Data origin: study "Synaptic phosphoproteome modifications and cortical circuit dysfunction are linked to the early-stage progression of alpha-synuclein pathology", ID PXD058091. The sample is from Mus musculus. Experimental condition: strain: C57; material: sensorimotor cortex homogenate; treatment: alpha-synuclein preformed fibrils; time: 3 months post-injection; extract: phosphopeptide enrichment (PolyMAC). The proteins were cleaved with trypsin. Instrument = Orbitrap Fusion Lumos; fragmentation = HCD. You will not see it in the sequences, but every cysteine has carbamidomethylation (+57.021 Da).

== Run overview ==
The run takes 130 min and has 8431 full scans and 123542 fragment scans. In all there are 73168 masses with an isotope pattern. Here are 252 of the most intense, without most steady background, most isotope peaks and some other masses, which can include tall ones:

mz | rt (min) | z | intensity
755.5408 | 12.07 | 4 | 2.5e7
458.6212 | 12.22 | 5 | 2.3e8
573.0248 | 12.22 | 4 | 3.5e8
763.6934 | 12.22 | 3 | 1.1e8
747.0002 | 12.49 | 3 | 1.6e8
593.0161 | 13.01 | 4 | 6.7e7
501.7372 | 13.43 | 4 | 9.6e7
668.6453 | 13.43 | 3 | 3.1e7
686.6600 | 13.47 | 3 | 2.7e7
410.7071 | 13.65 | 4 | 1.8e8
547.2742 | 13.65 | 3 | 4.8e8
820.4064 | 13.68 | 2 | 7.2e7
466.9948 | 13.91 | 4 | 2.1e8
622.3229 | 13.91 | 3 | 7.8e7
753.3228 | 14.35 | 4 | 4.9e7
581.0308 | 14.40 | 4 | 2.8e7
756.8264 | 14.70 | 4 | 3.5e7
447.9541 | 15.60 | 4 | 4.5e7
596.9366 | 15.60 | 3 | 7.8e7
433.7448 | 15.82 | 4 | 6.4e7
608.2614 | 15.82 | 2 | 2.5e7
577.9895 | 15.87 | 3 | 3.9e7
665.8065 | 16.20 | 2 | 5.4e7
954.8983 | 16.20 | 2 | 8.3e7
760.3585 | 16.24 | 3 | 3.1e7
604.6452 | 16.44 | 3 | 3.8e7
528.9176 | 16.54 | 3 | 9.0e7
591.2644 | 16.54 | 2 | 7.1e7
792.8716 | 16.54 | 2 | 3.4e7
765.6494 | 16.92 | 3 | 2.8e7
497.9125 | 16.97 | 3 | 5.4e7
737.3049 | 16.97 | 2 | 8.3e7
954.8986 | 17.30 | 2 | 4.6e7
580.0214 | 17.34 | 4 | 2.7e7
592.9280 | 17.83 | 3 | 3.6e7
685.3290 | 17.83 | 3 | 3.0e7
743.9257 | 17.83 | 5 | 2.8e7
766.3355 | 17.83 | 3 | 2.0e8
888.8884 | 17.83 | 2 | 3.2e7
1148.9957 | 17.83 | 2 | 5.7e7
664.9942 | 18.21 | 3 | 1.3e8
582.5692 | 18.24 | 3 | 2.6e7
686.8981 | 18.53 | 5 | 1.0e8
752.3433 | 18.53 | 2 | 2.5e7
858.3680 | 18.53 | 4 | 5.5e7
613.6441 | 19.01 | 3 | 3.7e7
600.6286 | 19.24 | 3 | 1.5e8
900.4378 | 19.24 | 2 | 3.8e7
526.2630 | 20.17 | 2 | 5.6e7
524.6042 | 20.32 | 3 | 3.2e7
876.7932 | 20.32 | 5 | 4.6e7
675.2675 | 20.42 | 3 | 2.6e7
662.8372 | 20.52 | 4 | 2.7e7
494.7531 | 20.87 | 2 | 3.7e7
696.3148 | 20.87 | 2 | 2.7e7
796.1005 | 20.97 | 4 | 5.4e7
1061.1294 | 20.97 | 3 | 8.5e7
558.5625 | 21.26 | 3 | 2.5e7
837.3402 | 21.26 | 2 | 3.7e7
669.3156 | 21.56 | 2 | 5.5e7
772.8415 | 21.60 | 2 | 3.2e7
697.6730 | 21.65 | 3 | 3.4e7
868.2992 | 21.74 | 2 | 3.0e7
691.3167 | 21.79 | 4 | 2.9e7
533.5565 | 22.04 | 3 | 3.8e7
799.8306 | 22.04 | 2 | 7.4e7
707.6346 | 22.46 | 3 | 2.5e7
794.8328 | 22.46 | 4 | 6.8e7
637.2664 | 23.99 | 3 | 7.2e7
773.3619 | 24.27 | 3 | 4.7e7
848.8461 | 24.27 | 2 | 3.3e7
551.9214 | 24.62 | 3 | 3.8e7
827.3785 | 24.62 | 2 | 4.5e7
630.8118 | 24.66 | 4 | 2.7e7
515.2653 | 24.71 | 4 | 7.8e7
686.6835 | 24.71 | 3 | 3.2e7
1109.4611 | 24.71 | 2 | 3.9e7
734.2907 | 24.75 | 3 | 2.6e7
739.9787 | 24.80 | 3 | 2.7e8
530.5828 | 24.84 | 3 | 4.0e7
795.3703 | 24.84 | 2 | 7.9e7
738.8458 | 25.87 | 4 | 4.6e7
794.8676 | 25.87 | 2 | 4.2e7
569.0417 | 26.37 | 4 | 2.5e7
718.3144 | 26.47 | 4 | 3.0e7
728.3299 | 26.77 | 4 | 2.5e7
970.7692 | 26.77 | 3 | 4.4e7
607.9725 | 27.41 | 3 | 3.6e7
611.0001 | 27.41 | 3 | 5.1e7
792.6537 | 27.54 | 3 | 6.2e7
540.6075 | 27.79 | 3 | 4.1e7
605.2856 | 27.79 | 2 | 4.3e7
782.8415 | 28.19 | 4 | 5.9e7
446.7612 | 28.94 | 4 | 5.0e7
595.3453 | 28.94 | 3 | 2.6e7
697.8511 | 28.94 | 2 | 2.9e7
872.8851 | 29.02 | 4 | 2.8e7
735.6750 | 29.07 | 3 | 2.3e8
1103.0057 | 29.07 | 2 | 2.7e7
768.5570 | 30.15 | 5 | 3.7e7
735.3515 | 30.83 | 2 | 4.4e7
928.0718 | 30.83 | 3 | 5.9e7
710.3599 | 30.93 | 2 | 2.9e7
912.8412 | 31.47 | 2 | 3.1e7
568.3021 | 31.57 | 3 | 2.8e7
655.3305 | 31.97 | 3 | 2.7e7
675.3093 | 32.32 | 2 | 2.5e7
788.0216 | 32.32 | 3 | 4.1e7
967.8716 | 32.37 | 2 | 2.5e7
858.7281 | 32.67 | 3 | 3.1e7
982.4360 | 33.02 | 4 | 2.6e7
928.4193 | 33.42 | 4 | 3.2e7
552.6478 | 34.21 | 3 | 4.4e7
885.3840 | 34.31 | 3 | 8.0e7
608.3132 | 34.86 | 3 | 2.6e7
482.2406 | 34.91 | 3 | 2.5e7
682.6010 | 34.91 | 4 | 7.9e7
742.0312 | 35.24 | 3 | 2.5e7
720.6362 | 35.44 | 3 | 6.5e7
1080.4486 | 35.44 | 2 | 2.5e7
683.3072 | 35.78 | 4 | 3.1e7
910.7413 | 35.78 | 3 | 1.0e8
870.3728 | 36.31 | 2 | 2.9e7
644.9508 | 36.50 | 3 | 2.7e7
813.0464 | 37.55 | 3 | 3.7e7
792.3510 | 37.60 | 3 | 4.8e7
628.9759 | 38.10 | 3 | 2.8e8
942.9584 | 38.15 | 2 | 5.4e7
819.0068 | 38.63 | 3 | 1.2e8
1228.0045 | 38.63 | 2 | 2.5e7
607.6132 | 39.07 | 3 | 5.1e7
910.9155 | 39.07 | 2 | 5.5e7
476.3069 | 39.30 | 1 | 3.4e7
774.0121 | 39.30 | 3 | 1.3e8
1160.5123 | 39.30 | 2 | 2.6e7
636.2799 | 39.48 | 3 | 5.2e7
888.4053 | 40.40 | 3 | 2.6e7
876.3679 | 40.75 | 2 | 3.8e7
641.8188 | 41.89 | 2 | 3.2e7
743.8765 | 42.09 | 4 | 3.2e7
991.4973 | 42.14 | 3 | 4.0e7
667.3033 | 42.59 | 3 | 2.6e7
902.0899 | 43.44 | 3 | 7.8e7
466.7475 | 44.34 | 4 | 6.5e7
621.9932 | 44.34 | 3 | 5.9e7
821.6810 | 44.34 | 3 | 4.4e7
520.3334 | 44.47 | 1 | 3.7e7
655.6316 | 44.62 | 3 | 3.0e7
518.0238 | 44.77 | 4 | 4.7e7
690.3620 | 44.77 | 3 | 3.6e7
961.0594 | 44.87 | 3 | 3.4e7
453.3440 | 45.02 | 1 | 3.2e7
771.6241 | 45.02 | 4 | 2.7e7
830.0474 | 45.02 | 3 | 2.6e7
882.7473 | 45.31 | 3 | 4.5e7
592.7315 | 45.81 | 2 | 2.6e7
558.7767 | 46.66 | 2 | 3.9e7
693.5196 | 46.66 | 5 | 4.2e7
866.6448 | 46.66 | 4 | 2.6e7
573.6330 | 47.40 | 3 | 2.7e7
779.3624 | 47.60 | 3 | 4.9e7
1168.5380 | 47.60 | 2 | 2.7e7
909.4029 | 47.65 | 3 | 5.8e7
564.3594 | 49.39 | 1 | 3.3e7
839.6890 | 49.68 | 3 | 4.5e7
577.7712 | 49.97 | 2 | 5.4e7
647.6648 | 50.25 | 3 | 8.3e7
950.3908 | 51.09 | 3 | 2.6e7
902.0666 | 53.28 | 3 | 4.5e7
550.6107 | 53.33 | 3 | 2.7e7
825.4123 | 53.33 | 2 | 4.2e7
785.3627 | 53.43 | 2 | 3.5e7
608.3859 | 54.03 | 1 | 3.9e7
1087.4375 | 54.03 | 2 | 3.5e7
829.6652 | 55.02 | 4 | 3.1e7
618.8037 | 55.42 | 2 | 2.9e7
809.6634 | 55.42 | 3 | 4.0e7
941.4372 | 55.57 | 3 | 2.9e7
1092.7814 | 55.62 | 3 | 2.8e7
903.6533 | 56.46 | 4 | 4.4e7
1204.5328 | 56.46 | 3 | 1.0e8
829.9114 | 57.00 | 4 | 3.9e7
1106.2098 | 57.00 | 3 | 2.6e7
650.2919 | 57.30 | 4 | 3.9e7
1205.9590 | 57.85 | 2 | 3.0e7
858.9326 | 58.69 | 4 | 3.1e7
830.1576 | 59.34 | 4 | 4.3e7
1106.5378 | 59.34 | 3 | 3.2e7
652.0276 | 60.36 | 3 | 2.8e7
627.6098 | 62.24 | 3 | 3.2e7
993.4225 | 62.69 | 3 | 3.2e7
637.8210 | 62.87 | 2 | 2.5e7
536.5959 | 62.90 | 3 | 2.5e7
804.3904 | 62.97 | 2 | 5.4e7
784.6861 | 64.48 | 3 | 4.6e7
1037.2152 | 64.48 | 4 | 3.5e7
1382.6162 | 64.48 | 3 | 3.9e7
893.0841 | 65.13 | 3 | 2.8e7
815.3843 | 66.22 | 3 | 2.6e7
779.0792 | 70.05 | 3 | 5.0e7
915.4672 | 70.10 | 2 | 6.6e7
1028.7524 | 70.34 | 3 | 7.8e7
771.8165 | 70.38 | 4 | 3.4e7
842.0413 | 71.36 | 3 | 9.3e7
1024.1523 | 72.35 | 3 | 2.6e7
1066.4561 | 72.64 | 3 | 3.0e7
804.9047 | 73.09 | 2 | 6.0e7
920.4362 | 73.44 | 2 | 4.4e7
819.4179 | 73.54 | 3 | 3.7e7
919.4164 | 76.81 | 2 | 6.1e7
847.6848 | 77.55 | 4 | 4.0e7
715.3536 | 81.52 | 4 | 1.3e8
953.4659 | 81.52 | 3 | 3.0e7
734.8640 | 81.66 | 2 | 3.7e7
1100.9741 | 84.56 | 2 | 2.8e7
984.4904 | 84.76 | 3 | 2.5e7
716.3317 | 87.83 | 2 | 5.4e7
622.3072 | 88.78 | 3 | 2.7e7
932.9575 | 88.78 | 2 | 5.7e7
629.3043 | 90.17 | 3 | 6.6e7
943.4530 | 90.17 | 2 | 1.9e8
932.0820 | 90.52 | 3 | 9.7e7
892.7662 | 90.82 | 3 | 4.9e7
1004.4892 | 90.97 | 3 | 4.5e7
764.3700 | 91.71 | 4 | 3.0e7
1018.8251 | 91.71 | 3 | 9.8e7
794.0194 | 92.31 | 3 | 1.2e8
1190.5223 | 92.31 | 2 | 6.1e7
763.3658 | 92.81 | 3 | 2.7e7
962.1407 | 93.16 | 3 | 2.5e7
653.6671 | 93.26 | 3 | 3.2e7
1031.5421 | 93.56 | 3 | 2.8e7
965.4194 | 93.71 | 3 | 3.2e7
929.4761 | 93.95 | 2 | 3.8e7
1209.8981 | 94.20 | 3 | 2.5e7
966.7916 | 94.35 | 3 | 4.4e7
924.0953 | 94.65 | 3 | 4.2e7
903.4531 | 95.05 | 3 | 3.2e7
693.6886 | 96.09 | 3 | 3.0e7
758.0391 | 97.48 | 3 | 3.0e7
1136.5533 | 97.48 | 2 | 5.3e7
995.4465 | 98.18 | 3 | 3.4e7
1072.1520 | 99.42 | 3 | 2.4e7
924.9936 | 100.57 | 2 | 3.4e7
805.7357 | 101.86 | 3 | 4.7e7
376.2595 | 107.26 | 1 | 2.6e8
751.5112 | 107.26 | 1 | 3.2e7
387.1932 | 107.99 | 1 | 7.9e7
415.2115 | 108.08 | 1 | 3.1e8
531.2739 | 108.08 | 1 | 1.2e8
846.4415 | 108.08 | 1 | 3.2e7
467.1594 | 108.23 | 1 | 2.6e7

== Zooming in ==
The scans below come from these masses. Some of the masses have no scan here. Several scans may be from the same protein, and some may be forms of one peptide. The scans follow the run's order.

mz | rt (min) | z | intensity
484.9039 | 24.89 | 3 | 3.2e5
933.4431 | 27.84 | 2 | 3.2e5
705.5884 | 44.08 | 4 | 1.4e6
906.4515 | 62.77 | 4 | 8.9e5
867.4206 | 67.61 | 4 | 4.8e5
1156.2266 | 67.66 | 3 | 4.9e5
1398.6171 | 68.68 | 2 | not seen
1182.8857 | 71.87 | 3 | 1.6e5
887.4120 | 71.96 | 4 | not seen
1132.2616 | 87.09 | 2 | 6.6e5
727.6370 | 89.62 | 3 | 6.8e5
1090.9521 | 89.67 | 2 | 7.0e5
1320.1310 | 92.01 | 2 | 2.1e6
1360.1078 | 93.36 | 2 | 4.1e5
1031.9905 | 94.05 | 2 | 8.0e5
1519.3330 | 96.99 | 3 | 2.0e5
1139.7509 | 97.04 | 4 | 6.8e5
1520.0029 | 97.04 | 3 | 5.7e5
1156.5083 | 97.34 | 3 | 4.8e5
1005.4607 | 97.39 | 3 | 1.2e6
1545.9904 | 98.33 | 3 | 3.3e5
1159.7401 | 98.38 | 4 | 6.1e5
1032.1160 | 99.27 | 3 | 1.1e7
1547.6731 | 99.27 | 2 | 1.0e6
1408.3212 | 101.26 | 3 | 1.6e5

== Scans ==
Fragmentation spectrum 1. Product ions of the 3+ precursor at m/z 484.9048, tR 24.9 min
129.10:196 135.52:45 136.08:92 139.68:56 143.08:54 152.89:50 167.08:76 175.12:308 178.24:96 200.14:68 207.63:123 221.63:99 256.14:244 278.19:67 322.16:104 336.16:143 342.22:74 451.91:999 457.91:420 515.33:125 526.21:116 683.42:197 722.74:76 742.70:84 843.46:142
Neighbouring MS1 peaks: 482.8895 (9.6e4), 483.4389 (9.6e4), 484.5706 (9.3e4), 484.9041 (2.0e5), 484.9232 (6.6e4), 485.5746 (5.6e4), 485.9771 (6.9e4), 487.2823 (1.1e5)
Peaks accounted for: y1 175.12; y4 515.33; y6 683.42; y6(2+) 342.22; y7 843.46; b3(2+) 221.63; b8(2+) 526.21; b4-H3PO4(2+) 256.14; b5-H3PO4(2+) 336.16; precursor-H3PO4(3+) 451.91
Possible identities:
1) RRES(+79.97)CPANILR with an M+1 precursor	near certain, 99%
Protein: Formin-1 (Fmn1, Q05860)

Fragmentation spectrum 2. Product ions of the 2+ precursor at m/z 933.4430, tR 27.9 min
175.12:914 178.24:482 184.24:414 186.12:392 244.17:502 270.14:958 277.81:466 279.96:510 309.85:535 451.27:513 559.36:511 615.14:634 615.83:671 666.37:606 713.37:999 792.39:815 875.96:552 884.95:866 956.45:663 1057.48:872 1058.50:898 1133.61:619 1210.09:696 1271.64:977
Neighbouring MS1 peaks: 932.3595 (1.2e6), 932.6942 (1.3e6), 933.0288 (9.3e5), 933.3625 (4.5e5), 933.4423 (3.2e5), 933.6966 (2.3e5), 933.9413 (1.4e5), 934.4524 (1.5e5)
Peaks accounted for: y1 175.12; y6 713.37; y8 956.45; y9 1057.48; y11 1271.64; b2 186.12
Possible identities:
1) GKS(+79.97)LETLTQDHSNTVR	very likely, 90%
Protein: Sodium leak channel NALCN (Nalcn, Q8BXR5)

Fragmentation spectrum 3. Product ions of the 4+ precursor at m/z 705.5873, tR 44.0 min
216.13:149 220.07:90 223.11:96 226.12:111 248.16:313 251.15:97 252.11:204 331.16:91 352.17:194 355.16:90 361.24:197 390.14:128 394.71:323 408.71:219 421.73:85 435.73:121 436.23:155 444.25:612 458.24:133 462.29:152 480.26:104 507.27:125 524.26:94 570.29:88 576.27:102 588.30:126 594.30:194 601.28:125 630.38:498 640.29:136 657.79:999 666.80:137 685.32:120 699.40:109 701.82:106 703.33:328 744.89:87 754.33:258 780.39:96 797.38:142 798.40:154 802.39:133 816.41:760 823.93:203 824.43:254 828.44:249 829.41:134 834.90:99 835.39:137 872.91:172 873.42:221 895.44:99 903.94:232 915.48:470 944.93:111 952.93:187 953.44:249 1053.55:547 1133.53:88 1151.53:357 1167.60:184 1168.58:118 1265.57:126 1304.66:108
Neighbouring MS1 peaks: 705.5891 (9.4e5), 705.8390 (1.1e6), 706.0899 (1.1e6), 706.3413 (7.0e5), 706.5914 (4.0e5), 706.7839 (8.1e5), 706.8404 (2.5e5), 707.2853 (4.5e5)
Peaks accounted for: y2 248.16; y3 361.24; y4 462.29; y6 630.38; y7 797.38; y10 1151.53; y10(2+) 576.27; y11 1265.57; y12(2+) 701.82; y16(2+) 872.91; y17(2+) 952.93; b2 216.13; b3 331.16; b5 588.30; b6 703.33; b6(2+) 352.17; b7 816.41; b7(2+) 408.71; b8 915.48; b8(2+) 458.24; b15(2+) 834.90; y7-H3PO4 699.40; y8-H3PO4 828.44; y10-H3PO4 1053.55; y10-H2O 1133.53; y11-H3PO4 1167.60; y12-H3PO4 1304.66; y14-H3PO4(2+) 744.89; y16-H3PO4(2+) 823.93; y17-H3PO4(2+) 903.94; b5-H2O 570.29; b6-H2O 685.32; b7-H2O 798.40; internal-PQ 226.12; internal-LH 251.15; internal-HN 252.11; internal-PQE 355.16; internal-CSAA 390.14; internal-ALHN 436.23; y16-H3PO4(2+) M+1 824.43
Possible identities:
1) SKDKEDLVCSAALHNPQES(+79.97)PATLTK	near certain, 99%
Protein: Reticulon-4 (Rtn4, Q99P72)

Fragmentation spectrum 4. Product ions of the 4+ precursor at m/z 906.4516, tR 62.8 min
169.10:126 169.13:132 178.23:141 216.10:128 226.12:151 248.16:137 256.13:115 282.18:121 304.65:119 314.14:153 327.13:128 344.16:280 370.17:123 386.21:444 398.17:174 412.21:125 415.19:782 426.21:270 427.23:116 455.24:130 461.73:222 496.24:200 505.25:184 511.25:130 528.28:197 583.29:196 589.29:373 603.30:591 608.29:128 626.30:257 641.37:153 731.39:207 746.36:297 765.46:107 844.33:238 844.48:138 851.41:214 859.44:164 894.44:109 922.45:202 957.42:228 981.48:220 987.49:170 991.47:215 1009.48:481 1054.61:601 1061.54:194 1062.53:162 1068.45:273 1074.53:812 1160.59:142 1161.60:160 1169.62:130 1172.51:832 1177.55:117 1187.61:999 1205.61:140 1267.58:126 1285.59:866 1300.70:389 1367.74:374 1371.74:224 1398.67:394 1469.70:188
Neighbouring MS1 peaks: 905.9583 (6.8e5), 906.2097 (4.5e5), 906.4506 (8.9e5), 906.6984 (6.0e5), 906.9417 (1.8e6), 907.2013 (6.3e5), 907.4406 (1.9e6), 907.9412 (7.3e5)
Peaks accounted for: y2 248.16; y5 603.30; y6 731.39; y7 844.48; y9 1054.61; y12 1367.74; y30(3+) 1062.53; b6 626.30; b8 851.41; b8(2+) 426.21; b9 922.45; b9(2+) 461.73; b10 1009.48; b10(2+) 505.25; b12(2+) 589.29; y20-H3PO4(2+) 1061.54; b6-H2O 608.29; b6-H2O(2+) 304.65; b10-H2O 991.47; b10-H2O(2+) 496.24; a10 981.48; internal-ASP 256.13; internal-PAL 282.18
Possible identities:
1) RHSGTSPQASPALLTEEGS(+79.97)PTAPTDPILKPEETK	toss-up, 60%
2) RHSGTSPQASPALLT(+79.97)EEGSPTAPTDPILKPEETK	long shot, 15%
3) RHSGTSPQASPALLTEEGSPT(+79.97)APTDPILKPEETK	long shot, 15%
The fragments leave the site open.
Protein: Serine/threonine-protein kinase LMTK2 (Lmtk2, Q3TYD6)

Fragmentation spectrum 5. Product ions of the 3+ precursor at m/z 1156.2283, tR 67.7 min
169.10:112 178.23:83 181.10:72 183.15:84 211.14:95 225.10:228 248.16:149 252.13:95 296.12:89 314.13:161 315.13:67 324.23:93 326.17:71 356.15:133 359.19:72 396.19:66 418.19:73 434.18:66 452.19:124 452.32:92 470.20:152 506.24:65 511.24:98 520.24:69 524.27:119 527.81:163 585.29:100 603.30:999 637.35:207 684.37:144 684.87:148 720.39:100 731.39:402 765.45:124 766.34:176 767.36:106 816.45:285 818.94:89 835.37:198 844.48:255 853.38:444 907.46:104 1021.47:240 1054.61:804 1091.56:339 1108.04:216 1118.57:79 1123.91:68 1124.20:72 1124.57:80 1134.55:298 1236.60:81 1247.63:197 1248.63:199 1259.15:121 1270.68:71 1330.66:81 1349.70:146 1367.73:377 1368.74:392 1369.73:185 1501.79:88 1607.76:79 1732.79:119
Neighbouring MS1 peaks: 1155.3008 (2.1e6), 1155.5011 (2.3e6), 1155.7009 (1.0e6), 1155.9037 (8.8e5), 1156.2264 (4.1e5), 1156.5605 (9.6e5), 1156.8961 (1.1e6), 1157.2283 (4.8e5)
Peaks accounted for: y2 248.16; y4 506.24; y5 603.30; y6 731.39; y7 844.48; y9 1054.61; y9(2+) 527.81; y11 1270.68; y12 1367.73; y12(2+) 684.37; y15(2+) 818.94; b2 225.10; b5 470.20; b8 766.34; b9 853.38; b11 1021.47; b11(2+) 511.24; b12 1134.55; b13 1247.63; y3-H2O 359.19; y5-H2O 585.29; b5-H2O 452.19; b9-H2O 835.37; b9-H2O(2+) 418.19; b14-H2O 1330.66; b18-H3PO4 1732.79; internal-PA 169.10; internal-PI-CO 183.15; internal-PI 211.14; internal-PTD-H2O 296.12; internal-PTD 314.13; internal-PIL 324.23; internal-DPI 326.17; internal-PEE 356.15; internal-PILK 452.32; internal-PTDPI 524.27; internal-PTDPIL 637.35; y12(2+) M+1 684.87; b13 M+1 1248.63; y12 M+1 1368.74
Possible identities:
1) HSGTSPQASPALLTEEGS(+79.97)PTAPTDPILKPEETK	very likely, 90%
2) HSGTSPQASPALLT(+79.97)EEGSPTAPTDPILKPEETK	long shot, 10%
The fragments leave the site open.
Protein: Serine/threonine-protein kinase LMTK2 (Lmtk2, Q3TYD6)

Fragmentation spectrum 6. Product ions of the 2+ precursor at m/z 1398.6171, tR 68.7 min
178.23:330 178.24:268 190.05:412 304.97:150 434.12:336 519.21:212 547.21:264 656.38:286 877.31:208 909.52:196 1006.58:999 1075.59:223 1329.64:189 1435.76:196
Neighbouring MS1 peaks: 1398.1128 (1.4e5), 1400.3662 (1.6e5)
Peaks accounted for: y6 656.38; y8 909.52; y9 1006.58; b1 190.05; b3 434.12; b4 547.21; b7 877.31; y10-H3PO4 1075.59; y14-H3PO4 1435.76; a4 519.21
Possible identities:
1) (+42.01)-M(+15.99)EDIDQSSLVSSSADS(+79.97)PPRPPPAFK	very likely, 85%
2) something else	long shot, 15%
Protein: Reticulon-4 (Rtn4, Q99P72)

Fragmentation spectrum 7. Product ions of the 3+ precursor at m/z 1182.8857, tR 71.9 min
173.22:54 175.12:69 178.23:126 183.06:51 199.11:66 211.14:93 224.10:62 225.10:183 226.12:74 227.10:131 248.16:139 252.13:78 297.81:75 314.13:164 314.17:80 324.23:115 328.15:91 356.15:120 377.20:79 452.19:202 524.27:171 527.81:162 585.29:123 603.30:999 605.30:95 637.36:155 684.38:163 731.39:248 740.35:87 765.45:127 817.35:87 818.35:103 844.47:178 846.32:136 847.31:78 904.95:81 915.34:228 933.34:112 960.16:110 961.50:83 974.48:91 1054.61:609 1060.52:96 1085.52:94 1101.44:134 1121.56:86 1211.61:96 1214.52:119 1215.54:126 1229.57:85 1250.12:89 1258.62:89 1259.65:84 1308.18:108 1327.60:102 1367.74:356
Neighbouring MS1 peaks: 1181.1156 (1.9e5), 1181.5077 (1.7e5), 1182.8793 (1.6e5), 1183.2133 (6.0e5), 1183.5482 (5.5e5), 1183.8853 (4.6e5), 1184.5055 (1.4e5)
Against scan 5, this peptide measures about 79.97 Da heavier. The peaks in common include that scan's y2, y5, y6, y7, y9, y9(2+), y12 and y12(2+). Moved by the same mass: scan 5's b8 to 846.32, b9 to 933.34, b11 to 1101.44, b12 to 1214.52, b13 to 1327.60.
Peaks accounted for: y2 248.16; y3 377.20; y5 603.30; y6 731.39; y7 844.47; y9 1054.61; y9(2+) 527.81; y12 1367.74; y12(2+) 684.38; b2 225.10; b8 846.32; b9 933.34; b11 1101.44; b12 1214.52; b13 1327.60; y5-H2O 585.29; y23-H2O(2+) 1250.12; b5-H3PO4 452.19; b9-H2O 915.34; internal-PT 199.11; internal-PI 211.14; internal-PQ 226.12; internal-PE 227.10; internal-PTD 314.13; internal-PIL 324.23; internal-PEE 356.15; internal-PTDPI 524.27; internal-PTDPIL 637.36
Possible identities:
1) HSGTS(+79.97)PQASPALLTEEGS(+79.97)PTAPTDPILKPEETK	likely, 65%
2) HSGT(+79.97)SPQASPALLTEEGS(+79.97)PTAPTDPILKPEETK	long shot, 10%
3) HSGTS(+79.97)PQASPALLT(+79.97)EEGSPTAPTDPILKPEETK	long shot, 5%
4) HSGTS(+79.97)PQASPALLTEEGSPT(+79.97)APTDPILKPEETK	long shot, 5%
5) something else	long shot, 15%
The fragments leave the site open.
Protein: Serine/threonine-protein kinase LMTK2 (Lmtk2, Q3TYD6)

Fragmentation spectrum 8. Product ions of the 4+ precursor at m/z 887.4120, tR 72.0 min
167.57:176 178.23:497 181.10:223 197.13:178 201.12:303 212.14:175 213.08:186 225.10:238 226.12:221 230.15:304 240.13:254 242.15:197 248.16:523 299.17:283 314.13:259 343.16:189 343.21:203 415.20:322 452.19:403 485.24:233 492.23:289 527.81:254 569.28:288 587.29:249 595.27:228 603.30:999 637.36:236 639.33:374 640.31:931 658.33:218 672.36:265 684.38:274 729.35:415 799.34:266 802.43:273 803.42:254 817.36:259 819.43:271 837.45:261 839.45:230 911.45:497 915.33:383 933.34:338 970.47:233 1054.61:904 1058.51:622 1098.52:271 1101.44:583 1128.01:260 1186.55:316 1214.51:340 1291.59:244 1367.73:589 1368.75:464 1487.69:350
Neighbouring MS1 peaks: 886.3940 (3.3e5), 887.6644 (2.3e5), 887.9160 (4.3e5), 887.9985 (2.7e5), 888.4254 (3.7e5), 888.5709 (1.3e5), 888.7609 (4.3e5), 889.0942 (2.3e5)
Peaks accounted for: y2 248.16; y5 603.30; y9 1054.61; y9(2+) 527.81; y12 1367.73; y12(2+) 684.38; b2 225.10; b9 933.34; b11 1101.44; b12 1214.51; y2-H2O 230.15; b5-H3PO4 452.19; b9-H2O 915.33; internal-PTD 314.13
Possible identities:
1) HSGTS(+79.97)PQASPALLTEEGS(+79.97)PTAPTDPILKPEETK	toss-up, 40%
2) HSGTS(+79.97)PQAS(+79.97)PALLTEEGSPTAPTDPILKPEETK	long shot, 15%
3) HSGTSPQAS(+79.97)PALLTEEGS(+79.97)PTAPTDPILKPEETK	long shot, 10%
4) HSGTS(+79.97)PQASPALLT(+79.97)EEGSPTAPTDPILKPEETK	long shot, 10%
5) something else	long shot, 25%
The fragments leave the site open.
Protein: Serine/threonine-protein kinase LMTK2 (Lmtk2, Q3TYD6), if the peptide is right

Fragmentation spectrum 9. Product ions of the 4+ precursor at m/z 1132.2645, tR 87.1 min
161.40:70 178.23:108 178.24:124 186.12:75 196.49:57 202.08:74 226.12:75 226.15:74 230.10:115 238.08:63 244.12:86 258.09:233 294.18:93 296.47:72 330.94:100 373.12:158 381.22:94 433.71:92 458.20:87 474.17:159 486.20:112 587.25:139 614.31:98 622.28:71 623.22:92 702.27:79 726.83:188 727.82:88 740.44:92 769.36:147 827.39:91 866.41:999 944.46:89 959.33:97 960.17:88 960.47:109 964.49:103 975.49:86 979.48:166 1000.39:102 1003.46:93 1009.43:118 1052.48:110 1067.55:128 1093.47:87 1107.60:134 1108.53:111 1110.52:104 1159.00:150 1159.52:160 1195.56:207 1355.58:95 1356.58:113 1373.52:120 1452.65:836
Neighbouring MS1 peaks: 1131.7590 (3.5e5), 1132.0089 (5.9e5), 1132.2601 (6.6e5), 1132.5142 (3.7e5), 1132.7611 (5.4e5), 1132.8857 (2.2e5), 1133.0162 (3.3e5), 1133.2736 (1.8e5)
Peaks accounted for: y2 294.18; y3 381.22; y6 769.36; y7 866.41; y7(2+) 433.71; y8 979.48; y9 1108.53; y10 1195.56; y11 1355.58; y12 1452.65; y12(2+) 726.83; b5 623.22; b11 1373.52; b17(2+) 1009.43; b17-H2O(2+) 1000.39; b19-H3PO4(2+) 1052.48; internal-SN 202.08; internal-PK 226.15; internal-PC-CO 230.10; internal-PC 258.09; internal-PCD 373.12; internal-SLPC 458.20; internal-PCSE 474.17; internal-LPCD 486.20; internal-PCSEL 587.25; y11 M+1 1356.58
Possible identities:
1) DDS(+79.97)PKEYTDLEVSNKSEIANVQSGANSLPCSELPCDLSFK with an M+2 precursor	toss-up, 45%
2) DDSPKEYT(+79.97)DLEVSNKSEIANVQSGANSLPCSELPCDLSFK with an M+2 precursor	long shot, 10%
3) DDS(+79.97)PKEYTDLEVSNKSEIAN(+0.98)VQSGANSLPCSELPCDLSFK with an M+1 precursor	long shot, 10%
4) DDS(+79.97)PKEYTDLEVSN(+0.98)KSEIANVQSGANSLPCSELPCDLSFK with an M+1 precursor	long shot, 5%
5) something else	long shot, 30%
Protein: Reticulon-4 (Rtn4, Q99P72), if the peptide is right

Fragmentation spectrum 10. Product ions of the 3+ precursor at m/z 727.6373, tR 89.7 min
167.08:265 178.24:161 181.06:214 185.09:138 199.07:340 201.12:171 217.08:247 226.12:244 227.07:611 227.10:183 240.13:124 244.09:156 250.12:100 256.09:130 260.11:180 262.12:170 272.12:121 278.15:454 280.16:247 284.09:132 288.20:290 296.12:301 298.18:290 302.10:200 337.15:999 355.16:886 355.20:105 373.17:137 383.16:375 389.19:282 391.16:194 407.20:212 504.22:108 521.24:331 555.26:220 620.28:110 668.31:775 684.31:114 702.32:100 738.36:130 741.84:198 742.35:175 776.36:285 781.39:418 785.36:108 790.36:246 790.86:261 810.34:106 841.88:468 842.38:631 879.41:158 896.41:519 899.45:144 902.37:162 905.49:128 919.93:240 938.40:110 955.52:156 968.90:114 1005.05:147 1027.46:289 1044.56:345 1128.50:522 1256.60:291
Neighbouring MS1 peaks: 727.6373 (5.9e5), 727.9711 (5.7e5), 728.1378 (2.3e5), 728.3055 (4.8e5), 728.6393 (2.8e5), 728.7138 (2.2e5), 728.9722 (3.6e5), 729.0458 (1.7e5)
Peaks accounted for: y2 278.15; y3 407.20; y4 521.24; y5 668.31; y6 781.39; y7 896.41; y8 1027.46; y9 1128.50; y10 1256.60; y12(2+) 741.84; y16(2+) 968.90; b3 302.10; y3-H2O 389.19; y11-H2O(2+) 684.31; y13-H3PO4(2+) 776.36; y14-H3PO4(2+) 841.88; y16-H3PO4(2+) 919.93; b2-H2O 227.07; b3-H2O 284.09; b4-H2O 383.16; a2 217.08; internal-PE 227.10; internal-NE 244.09; internal-FN 262.12; internal-DGV 272.12; y14-H3PO4(2+) M+1 842.38
Possible identities:
1) EDGVMS(+79.97)PEKTMDIFNEMK	near certain, 99%
Protein: Reticulon-4 (Rtn4, Q99P72)

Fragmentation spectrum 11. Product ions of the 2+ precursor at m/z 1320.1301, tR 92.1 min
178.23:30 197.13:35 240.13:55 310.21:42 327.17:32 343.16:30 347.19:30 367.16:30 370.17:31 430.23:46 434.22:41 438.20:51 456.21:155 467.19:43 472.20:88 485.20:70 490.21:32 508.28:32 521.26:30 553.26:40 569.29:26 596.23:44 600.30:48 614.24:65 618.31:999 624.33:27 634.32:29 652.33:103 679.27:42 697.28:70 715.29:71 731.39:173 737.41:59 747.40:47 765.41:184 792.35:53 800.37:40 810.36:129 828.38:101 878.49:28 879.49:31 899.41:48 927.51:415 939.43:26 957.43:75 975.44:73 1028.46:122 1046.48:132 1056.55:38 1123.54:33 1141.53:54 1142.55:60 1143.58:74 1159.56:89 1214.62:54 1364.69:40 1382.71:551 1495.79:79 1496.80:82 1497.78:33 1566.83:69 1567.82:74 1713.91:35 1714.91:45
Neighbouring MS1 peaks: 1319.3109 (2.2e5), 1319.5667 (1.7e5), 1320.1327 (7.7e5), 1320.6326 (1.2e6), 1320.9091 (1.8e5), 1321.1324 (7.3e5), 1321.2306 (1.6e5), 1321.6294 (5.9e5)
Peaks accounted for: y3 347.19; y4 434.22; y5 521.26; y6 618.31; y7 731.39; y9 927.51; y10 1056.55; y11 1143.58; y12 1214.62; y14 1382.71; y15 1495.79; y16 1566.83; y17 1713.91; y6-H2O 600.30; y13-H2O(2+) 634.32; y14-H2O 1364.69; b5-H3PO4 370.17; b6-H3PO4 485.20; b7-H3PO4 614.24; b8-H3PO4 715.29; b9-H3PO4 828.38; b10-H3PO4 975.44; b11-H3PO4 1046.48; b12-H3PO4 1159.56; internal-PV 197.13; internal-PAA 240.13; internal-PVI 310.21; internal-PAAS 327.17; internal-PSSA 343.16; internal-PAASE 456.21; internal-PSSAE 472.20; internal-PAASEP 553.26; y15 M+1 1496.80; y17 M+1 1714.91
Possible identities:
1) GSGS(+79.97)VDETLFALPAASEPVIPSSAEK	toss-up, 50%
2) GSGSVDET(+79.97)LFALPAASEPVIPSSAEK	long shot, 35%
3) GS(+79.97)GSVDETLFALPAASEPVIPSSAEK	long shot, 15%
The fragments leave the site open.
Protein: Reticulon-4 (Rtn4, Q99P72)

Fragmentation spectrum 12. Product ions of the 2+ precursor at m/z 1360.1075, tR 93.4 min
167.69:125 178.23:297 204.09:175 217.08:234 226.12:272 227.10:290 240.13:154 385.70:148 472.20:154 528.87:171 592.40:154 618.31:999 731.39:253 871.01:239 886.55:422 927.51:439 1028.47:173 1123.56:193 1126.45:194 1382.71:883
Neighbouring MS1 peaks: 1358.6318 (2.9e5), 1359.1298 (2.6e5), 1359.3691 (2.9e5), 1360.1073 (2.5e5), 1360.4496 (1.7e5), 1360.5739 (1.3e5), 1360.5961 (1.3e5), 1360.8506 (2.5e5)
Peaks accounted for: y6 618.31; y7 731.39; y9 927.51; y14 1382.71; b11-H3PO4 1126.45; internal-SE 217.08; internal-EP 227.10; internal-PAA 240.13; internal-PSSAE 472.20
Possible identities:
1) GS(+79.97)GS(+79.97)VDETLFALPAASEPVIPSSAEK	long shot, 20%
2) GS(+79.97)GSVDET(+79.97)LFALPAASEPVIPSSAEK	long shot, 20%
3) GSGS(+79.97)VDET(+79.97)LFALPAASEPVIPSSAEK	long shot, 20%
4) something else	toss-up, 40%
The fragments leave the site open.
Protein: Reticulon-4 (Rtn4, Q99P72), if the peptide is right

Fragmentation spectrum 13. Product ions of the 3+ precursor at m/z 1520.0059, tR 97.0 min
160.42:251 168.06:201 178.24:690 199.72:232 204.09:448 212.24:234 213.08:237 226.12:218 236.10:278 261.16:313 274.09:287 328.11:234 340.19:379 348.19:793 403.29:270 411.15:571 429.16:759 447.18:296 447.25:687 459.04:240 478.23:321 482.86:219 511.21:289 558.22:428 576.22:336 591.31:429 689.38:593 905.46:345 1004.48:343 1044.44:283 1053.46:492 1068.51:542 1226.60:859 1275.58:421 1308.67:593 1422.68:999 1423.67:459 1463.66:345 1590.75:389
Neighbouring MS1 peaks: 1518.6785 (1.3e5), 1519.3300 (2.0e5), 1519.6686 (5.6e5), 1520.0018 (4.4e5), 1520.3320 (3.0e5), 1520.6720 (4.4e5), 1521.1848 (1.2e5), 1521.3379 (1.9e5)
Peaks accounted for: y2 261.16; y3 348.19; y4 447.25; y6 689.38; y8 905.46; y9 1068.51; y12 1422.68; y18(2+) 1053.46; y22(2+) 1275.58; b4 447.18; y18-H3PO4(2+) 1004.48; y22-H3PO4(2+) 1226.60; b3-H2O 328.11; b4-H2O 429.16; b5-H2O 576.22; internal-PIE 340.19
Possible identities:
1) ESETFSDSS(+79.97)PIEIIDEFPTFVSAKDDS(+79.97)PKEYTDLEVSNK with an M+2 precursor	toss-up, 50%
2) ESETFSDS(+79.97)SPIEIIDEFPTFVSAKDDS(+79.97)PKEYTDLEVSNK with an M+2 precursor	long shot, 15%
3) ESETFSDSS(+79.97)PIEIIDEFPTFVS(+79.97)AKDDSPKEYTDLEVSNK with an M+2 precursor	long shot, 10%
4) something else	long shot, 25%
The fragments leave the site open.
Protein: Reticulon-4 (Rtn4, Q99P72), if the peptide is right

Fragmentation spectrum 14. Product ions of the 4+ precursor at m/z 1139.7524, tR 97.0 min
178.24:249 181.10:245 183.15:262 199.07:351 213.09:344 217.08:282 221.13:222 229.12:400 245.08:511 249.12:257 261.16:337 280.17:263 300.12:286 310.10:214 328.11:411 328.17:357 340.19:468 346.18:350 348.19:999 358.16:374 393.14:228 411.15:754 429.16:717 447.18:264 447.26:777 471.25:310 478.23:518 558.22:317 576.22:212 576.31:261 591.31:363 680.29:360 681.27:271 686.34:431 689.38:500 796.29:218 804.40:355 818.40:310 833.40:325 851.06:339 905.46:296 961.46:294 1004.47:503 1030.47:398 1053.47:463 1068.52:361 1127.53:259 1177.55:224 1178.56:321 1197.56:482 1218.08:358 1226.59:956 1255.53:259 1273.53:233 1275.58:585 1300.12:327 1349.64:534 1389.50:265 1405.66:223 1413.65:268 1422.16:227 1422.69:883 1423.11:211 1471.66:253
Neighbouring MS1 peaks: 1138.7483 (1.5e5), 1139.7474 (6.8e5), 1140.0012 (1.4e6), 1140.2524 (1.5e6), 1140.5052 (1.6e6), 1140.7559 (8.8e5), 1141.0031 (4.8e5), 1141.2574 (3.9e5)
Peaks accounted for: y2 261.16; y3 348.19; y4 447.26; y5 576.31; y6 689.38; y7 804.40; y8 905.46; y9 1068.52; y10 1197.56; y12 1422.69; y18(2+) 1053.47; y22(2+) 1275.58; y24(2+) 1413.65; b2 217.08; b4 447.18; b6 681.27; b7 796.29; b12 1389.50; y12-NH3 1405.66; y18-H3PO4(2+) 1004.47; y20-H3PO4(2+) 1127.53; y21-H2O(2+) 1218.08; y22-H3PO4(2+) 1226.59; y23-H3PO4(2+) 1300.12; y25-H3PO4(2+) 1422.16; b2-H2O 199.07; b3-H2O 328.11; b4-H2O 429.16; b5-H2O 576.22; internal-TF-CO 221.13; internal-ID 229.12; internal-DE 245.08; internal-TF 249.12; internal-FPT-H2O 328.17; internal-PIE 340.19; internal-FPT 346.18; internal-IDE 358.16; internal-EIID 471.25
Possible identities:
1) ESETFSDSS(+79.97)PIEIIDEFPTFVSAKDDS(+79.97)PKEYTDLEVSNK	likely, 75%
2) ESETFSDS(+79.97)SPIEIIDEFPTFVSAKDDS(+79.97)PKEYTDLEVSNK	long shot, 10%
3) ESETFSDSS(+79.97)PIEIIDEFPTFVS(+79.97)AKDDSPKEYTDLEVSNK	long shot, 10%
The fragments leave the site open.
Protein: Reticulon-4 (Rtn4, Q99P72)

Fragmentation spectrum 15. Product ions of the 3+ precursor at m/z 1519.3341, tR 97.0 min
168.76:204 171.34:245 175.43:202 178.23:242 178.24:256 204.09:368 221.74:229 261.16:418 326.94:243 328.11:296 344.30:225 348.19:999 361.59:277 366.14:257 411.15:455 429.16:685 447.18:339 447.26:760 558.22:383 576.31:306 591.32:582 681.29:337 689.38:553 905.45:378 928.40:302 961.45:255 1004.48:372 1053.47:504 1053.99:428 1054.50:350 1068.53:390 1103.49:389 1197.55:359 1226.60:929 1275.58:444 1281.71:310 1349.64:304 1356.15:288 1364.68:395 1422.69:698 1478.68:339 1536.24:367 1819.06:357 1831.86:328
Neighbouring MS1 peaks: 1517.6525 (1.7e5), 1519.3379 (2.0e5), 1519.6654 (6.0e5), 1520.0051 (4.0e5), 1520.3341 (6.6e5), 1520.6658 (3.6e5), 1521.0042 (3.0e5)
Peaks accounted for: y2 261.16; y3 348.19; y4 447.26; y5 576.31; y6 689.38; y8 905.45; y9 1068.53; y10 1197.55; y12 1422.69; y18(2+) 1053.47; y22(2+) 1275.58; y18-H3PO4(2+) 1004.48; y22-H3PO4(2+) 1226.60; y24-H3PO4(2+) 1364.68; y26-H3PO4(2+) 1478.68; y32-H3PO4(2+) 1831.86; b3-H2O 328.11; b4-H2O 429.16
Possible identities:
1) ESETFSDSS(+79.97)PIEIIDEFPTFVSAKDDS(+79.97)PKEYTDLEVSNK	toss-up, 50%
2) ESETFSDS(+79.97)SPIEIIDEFPTFVSAKDDS(+79.97)PKEYTDLEVSNK	long shot, 15%
3) ESETFSDSS(+79.97)PIEIIDEFPTFVS(+79.97)AKDDSPKEYTDLEVSNK	long shot, 15%
4) something else	long shot, 20%
The fragments leave the site open.
Protein: Reticulon-4 (Rtn4, Q99P72), if the peptide is right

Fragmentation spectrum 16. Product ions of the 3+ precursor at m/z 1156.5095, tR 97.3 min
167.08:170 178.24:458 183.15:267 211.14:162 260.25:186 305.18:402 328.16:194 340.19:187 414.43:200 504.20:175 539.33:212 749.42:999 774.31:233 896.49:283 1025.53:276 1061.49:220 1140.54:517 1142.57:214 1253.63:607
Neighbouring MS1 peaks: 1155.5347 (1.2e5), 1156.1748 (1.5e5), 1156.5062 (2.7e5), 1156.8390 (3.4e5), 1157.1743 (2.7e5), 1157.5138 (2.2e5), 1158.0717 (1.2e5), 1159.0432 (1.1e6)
Peaks accounted for: y3 305.18; y7 749.42; y8 896.49; y9 1025.53; y10 1140.54; y11 1253.63; internal-PI-CO 183.15; internal-PI 211.14; internal-PIE 340.19
Possible identities:
1) EDKMKESETFSDS(+79.97)S(+79.97)PIEIIDEFPTFVSAK with an M+1 precursor	long shot, 10%
2) EDKMKES(+79.97)ETFSDSS(+79.97)PIEIIDEFPTFVSAK with an M+1 precursor	long shot, 10%
3) EDKMKESETFS(+79.97)DSS(+79.97)PIEIIDEFPTFVSAK with an M+1 precursor	long shot, 10%
4) EDKMKESET(+79.97)FSDSS(+79.97)PIEIIDEFPTFVSAK with an M+1 precursor	long shot, 5%
5) something else	likely, 65%
The fragments leave the site open.
Protein: Reticulon-4 (Rtn4, Q99P72), if the peptide is right

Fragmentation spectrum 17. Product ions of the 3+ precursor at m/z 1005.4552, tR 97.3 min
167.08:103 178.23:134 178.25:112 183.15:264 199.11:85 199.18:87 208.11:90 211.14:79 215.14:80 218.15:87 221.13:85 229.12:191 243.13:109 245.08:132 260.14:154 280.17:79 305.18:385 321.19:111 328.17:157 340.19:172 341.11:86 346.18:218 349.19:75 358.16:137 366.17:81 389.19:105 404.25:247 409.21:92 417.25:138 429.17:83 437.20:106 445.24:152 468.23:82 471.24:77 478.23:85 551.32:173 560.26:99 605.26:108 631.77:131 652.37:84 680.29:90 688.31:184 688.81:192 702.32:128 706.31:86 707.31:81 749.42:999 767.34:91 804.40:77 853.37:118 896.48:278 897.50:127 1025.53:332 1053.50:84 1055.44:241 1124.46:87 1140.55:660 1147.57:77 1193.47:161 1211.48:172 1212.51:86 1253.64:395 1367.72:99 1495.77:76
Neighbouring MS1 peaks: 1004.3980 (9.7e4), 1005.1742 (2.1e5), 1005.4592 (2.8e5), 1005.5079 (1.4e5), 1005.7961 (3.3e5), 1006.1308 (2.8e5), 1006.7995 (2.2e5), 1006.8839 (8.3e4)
Peaks accounted for: y2 218.15; y3 305.18; y4 404.25; y5 551.32; y6 652.37; y7 749.42; y8 896.48; y9 1025.53; y10 1140.55; y11 1253.64; y13 1495.77; b2 260.14; b3 389.19; b5 605.26; b6 706.31; b7 853.37; b9 1055.44; b6-H2O 688.31; b10-H2O 1124.46; b11-H3PO4 1211.48; internal-PI-CO 183.15; internal-PT 199.11; internal-PI 211.14; internal-IE-CO 215.14; internal-ID 229.12; internal-IE 243.13; internal-DE 245.08; internal-FPT-H2O 328.17; internal-PIE 340.19; internal-FPT 346.18; internal-IDE 358.16; internal-PTFV 445.24; internal-EIID 471.24
Possible identities:
1) MKESETFSDSS(+79.97)PIEIIDEFPTFVSAK	toss-up, 60%
2) MKESETFSDS(+79.97)SPIEIIDEFPTFVSAK	long shot, 25%
3) something else	long shot, 15%
The fragments leave the site open.
Protein: Reticulon-4 (Rtn4, Q99P72)

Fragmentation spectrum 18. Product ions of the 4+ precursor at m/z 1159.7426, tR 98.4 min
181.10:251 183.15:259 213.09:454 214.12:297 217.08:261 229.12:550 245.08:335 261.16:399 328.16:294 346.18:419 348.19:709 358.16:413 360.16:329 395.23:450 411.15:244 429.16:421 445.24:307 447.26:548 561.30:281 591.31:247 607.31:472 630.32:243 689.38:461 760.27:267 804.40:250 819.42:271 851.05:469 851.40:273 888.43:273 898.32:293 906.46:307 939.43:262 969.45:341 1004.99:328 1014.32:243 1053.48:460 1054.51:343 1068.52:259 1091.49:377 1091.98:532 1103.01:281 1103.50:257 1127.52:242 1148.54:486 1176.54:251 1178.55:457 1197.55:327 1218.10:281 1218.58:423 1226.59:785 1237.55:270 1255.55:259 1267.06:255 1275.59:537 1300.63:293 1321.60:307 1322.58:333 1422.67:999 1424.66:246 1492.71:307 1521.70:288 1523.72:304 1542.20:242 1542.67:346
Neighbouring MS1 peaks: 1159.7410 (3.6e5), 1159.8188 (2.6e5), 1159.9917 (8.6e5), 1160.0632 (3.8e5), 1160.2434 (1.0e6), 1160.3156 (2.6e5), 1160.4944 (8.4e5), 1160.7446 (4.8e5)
Peaks accounted for: y2 261.16; y3 348.19; y4 447.26; y6 689.38; y7 804.40; y9 1068.52; y10 1197.55; y18(2+) 1053.48; y19(2+) 1103.01; y20(2+) 1176.54; y22(2+) 1275.59; y34(3+) 1321.60; b2 217.08; y8-NH3 888.43; y22-H3PO4(2+) 1226.59; y22-NH3(2+) 1267.06; b4-H3PO4 429.16; internal-FPT-H2O 328.16; internal-FPT 346.18; internal-IDE 358.16; internal-PTFV 445.24
Possible identities:
1) ESET(+79.97)FS(+79.97)DSSPIEIIDEFPTFVSAKDDS(+79.97)PKEYTDLEVSNK	long shot, 25%
2) ESET(+79.97)FSDSS(+79.97)PIEIIDEFPTFVS(+79.97)AKDDSPKEYTDLEVSNK	long shot, 25%
3) ESETFS(+79.97)DSS(+79.97)PIEIIDEFPTFVS(+79.97)AKDDSPKEYTDLEVSNK	long shot, 20%
4) ESET(+79.97)FSDS(+79.97)SPIEIIDEFPTFVS(+79.97)AKDDSPKEYTDLEVSNK	long shot, 5%
5) something else	long shot, 25%
The fragments leave the site open.
Protein: Reticulon-4 (Rtn4, Q99P72), if the peptide is right

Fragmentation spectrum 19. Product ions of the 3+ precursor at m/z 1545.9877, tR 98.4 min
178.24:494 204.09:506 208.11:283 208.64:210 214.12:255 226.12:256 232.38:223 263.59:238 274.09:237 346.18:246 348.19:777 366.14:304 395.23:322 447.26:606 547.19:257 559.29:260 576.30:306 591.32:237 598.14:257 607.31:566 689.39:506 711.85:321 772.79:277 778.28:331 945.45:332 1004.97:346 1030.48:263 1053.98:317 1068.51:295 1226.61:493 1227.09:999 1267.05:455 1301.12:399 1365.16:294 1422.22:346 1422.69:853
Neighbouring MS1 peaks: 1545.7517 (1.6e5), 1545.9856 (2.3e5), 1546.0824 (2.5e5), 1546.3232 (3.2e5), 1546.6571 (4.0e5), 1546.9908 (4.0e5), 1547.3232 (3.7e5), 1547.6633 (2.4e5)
Peaks accounted for: y3 348.19; y4 447.26; y5 576.30; y6 689.39; y9 1068.51; y12 1422.69; y12(2+) 711.85; y22-H3PO4(2+) 1226.61; y22-NH3(2+) 1267.05; b7-H3PO4 778.28; internal-FPT 346.18
Possible identities:
1) ES(+79.97)ETFSDSS(+79.97)PIEIIDEFPTFVS(+79.97)AKDDSPKEYTDLEVSNK	long shot, 25%
2) ES(+79.97)ETFSDSS(+79.97)PIEIIDEFPT(+79.97)FVSAKDDSPKEYTDLEVSNK	long shot, 10%
3) ES(+79.97)ETFSDS(+79.97)SPIEIIDEFPTFVS(+79.97)AKDDSPKEYTDLEVSNK	long shot, 5%
4) something else	toss-up, 60%
The fragments leave the site open.
Protein: Reticulon-4 (Rtn4, Q99P72), if the peptide is right

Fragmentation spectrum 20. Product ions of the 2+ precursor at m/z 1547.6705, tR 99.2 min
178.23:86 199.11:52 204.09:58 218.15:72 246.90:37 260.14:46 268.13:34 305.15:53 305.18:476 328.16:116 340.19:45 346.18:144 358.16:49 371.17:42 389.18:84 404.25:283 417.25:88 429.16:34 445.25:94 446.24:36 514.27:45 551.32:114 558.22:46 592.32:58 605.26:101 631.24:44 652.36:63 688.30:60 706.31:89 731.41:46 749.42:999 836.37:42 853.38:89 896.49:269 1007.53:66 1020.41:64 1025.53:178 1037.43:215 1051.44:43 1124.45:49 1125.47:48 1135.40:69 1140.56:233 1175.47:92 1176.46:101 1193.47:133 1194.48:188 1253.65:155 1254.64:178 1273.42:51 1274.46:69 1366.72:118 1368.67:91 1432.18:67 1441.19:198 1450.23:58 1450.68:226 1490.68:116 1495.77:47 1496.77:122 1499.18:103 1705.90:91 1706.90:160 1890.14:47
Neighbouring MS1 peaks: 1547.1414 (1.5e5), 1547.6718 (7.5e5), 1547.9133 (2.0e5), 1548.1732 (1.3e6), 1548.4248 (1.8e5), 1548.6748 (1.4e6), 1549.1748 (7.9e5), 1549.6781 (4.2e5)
Peaks accounted for: y2 218.15; y3 305.18; y4 404.25; y5 551.32; y6 652.36; y7 749.42; y8 896.49; y9 1025.53; y10 1140.56; y11 1253.65; y12 1366.72; y13 1495.77; y15 1705.90; b2 260.14; b3 389.18; b5 605.26; b6 706.31; b7 853.38; b9 1135.40; y7-H2O 731.41; y9-H2O 1007.53; b3-H2O 371.17; b6-H2O 688.30; b9-H3PO4 1037.43; b10-H3PO4 1124.45; internal-PT 199.11; internal-FPT-H2O 328.16; internal-PIE 340.19; internal-FPT 346.18; internal-IDE 358.16; internal-PTFV 445.25; y15 M+1 1706.90
Possible identities:
1) MKESETFS(+79.97)DSS(+79.97)PIEIIDEFPTFVSAK	very likely, 85%
2) MKESETFSDS(+79.97)S(+79.97)PIEIIDEFPTFVSAK	long shot, 10%
The fragments leave the site open.
Protein: Reticulon-4 (Rtn4, Q99P72)

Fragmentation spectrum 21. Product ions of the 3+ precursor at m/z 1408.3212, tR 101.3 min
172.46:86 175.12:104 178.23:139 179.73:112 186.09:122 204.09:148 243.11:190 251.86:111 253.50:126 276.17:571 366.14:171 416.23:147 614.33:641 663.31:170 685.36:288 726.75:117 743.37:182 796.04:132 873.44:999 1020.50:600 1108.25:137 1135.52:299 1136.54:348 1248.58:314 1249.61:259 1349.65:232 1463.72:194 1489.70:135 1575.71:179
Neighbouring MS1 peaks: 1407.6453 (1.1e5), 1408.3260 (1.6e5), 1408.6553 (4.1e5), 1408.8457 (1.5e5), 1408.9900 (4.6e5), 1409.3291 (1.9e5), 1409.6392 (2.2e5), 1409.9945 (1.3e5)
Peaks accounted for: y1 175.12; y2 276.17; y6 663.31; y8 873.44; y9 1020.50; y10 1135.52; y12 1349.65; y13 1463.72; b2 186.09; b3 243.11; y14-NH3 1575.71
Possible identities:
1) NAGFTSALLES(+79.97)PQRGSESSELEFLENTLDFPLSQGDTR	toss-up, 45%
2) NAGFTSALLESPQRGSES(+79.97)SELEFLENTLDFPLSQGDTR	long shot, 10%
3) NAGFTSALLESPQRGSESS(+79.97)ELEFLENTLDFPLSQGDTR	long shot, 10%
4) NAGFTSALLESPQRGS(+79.97)ESSELEFLENTLDFPLSQGDTR	long shot, 10%
5) something else	long shot, 25%
The fragments leave the site open.
Protein: Serine/threonine-protein kinase LMTK2 (Lmtk2, Q3TYD6), if the peptide is right

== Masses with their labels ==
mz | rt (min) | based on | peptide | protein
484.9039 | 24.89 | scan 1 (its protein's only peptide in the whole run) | RRES(+79.97)CPANILR with an M+1 precursor | Fmn1 (rests on one peptide)
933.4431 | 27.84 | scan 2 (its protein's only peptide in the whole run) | GKS(+79.97)LETLTQDHSNTVR | Nalcn (rests on one peptide)
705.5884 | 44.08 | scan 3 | SKDKEDLVCSAALHNPQES(+79.97)PATLTK | Rtn4
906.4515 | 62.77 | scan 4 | RHSGTSPQASPALLTEEGS(+79.97)PTAPTDPILKPEETK (site uncertain) | Lmtk2
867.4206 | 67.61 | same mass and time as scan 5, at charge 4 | HSGTSPQASPALLTEEGS(+79.97)PTAPTDPILKPEETK (site uncertain) | Lmtk2
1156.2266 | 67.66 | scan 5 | HSGTSPQASPALLTEEGS(+79.97)PTAPTDPILKPEETK (site uncertain) | Lmtk2
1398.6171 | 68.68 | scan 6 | (+42.01)-M(+15.99)EDIDQSSLVSSSADS(+79.97)PPRPPPAFK | Rtn4
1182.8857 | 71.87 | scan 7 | HSGTS(+79.97)PQASPALLTEEGS(+79.97)PTAPTDPILKPEETK (site uncertain) | Lmtk2
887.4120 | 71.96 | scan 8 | HSGTS(+79.97)PQASPALLTEEGS(+79.97)PTAPTDPILKPEETK (only a guess) | Lmtk2, if the peptide is right
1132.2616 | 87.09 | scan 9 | DDS(+79.97)PKEYTDLEVSNKSEIANVQSGANSLPCSELPCDLSFK with an M+2 precursor (only a guess) | Rtn4, if the peptide is right
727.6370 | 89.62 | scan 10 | EDGVMS(+79.97)PEKTMDIFNEMK | Rtn4
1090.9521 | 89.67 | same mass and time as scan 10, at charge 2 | EDGVMS(+79.97)PEKTMDIFNEMK | Rtn4
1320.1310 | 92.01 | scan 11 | GSGS(+79.97)VDETLFALPAASEPVIPSSAEK (site uncertain) | Rtn4
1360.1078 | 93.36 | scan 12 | GS(+79.97)GS(+79.97)VDETLFALPAASEPVIPSSAEK (only a guess) | Rtn4, if the peptide is right
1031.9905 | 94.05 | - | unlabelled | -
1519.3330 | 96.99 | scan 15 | ESETFSDSS(+79.97)PIEIIDEFPTFVSAKDDS(+79.97)PKEYTDLEVSNK (uncertain) | Rtn4, if the peptide is right
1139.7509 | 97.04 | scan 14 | ESETFSDSS(+79.97)PIEIIDEFPTFVSAKDDS(+79.97)PKEYTDLEVSNK (site uncertain) | Rtn4
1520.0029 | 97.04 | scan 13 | ESETFSDSS(+79.97)PIEIIDEFPTFVSAKDDS(+79.97)PKEYTDLEVSNK with an M+2 precursor (uncertain) | Rtn4, if the peptide is right
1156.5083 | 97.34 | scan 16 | EDKMKESETFSDS(+79.97)S(+79.97)PIEIIDEFPTFVSAK with an M+1 precursor (only a guess) | Rtn4, if the peptide is right
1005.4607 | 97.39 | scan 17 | MKESETFSDSS(+79.97)PIEIIDEFPTFVSAK (site uncertain) | Rtn4
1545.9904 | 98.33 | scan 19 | ES(+79.97)ETFSDSS(+79.97)PIEIIDEFPTFVS(+79.97)AKDDSPKEYTDLEVSNK (only a guess) | Rtn4, if the peptide is right
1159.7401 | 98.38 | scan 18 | ESET(+79.97)FS(+79.97)DSSPIEIIDEFPTFVSAKDDS(+79.97)PKEYTDLEVSNK (only a guess) | Rtn4, if the peptide is right
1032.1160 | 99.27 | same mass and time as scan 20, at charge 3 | MKESETFS(+79.97)DSS(+79.97)PIEIIDEFPTFVSAK (site uncertain) | Rtn4
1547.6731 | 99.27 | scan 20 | MKESETFS(+79.97)DSS(+79.97)PIEIIDEFPTFVSAK (site uncertain) | Rtn4
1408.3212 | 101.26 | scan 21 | NAGFTSALLES(+79.97)PQRGSESSELEFLENTLDFPLSQGDTR (only a guess) | Lmtk2, if the peptide is right

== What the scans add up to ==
- Scans 3, 6, 10, 11, 14, 17 and 20: 6 peptides of Reticulon-4 (Rtn4, Q99P72). These scans cover residues 1-25, 164-189, 311-335, 339-356 and 829-869 of its 1162 residues. Scans 9, 12, 13, 15, 16, 18 and 19 may belong here too.
- Scans 4, 5 and 7: 2 peptides of Serine/threonine-protein kinase LMTK2 (Lmtk2, Q3TYD6). These scans cover residues 779-812 of its 1471 residues. Scans 8 and 21 may belong here too.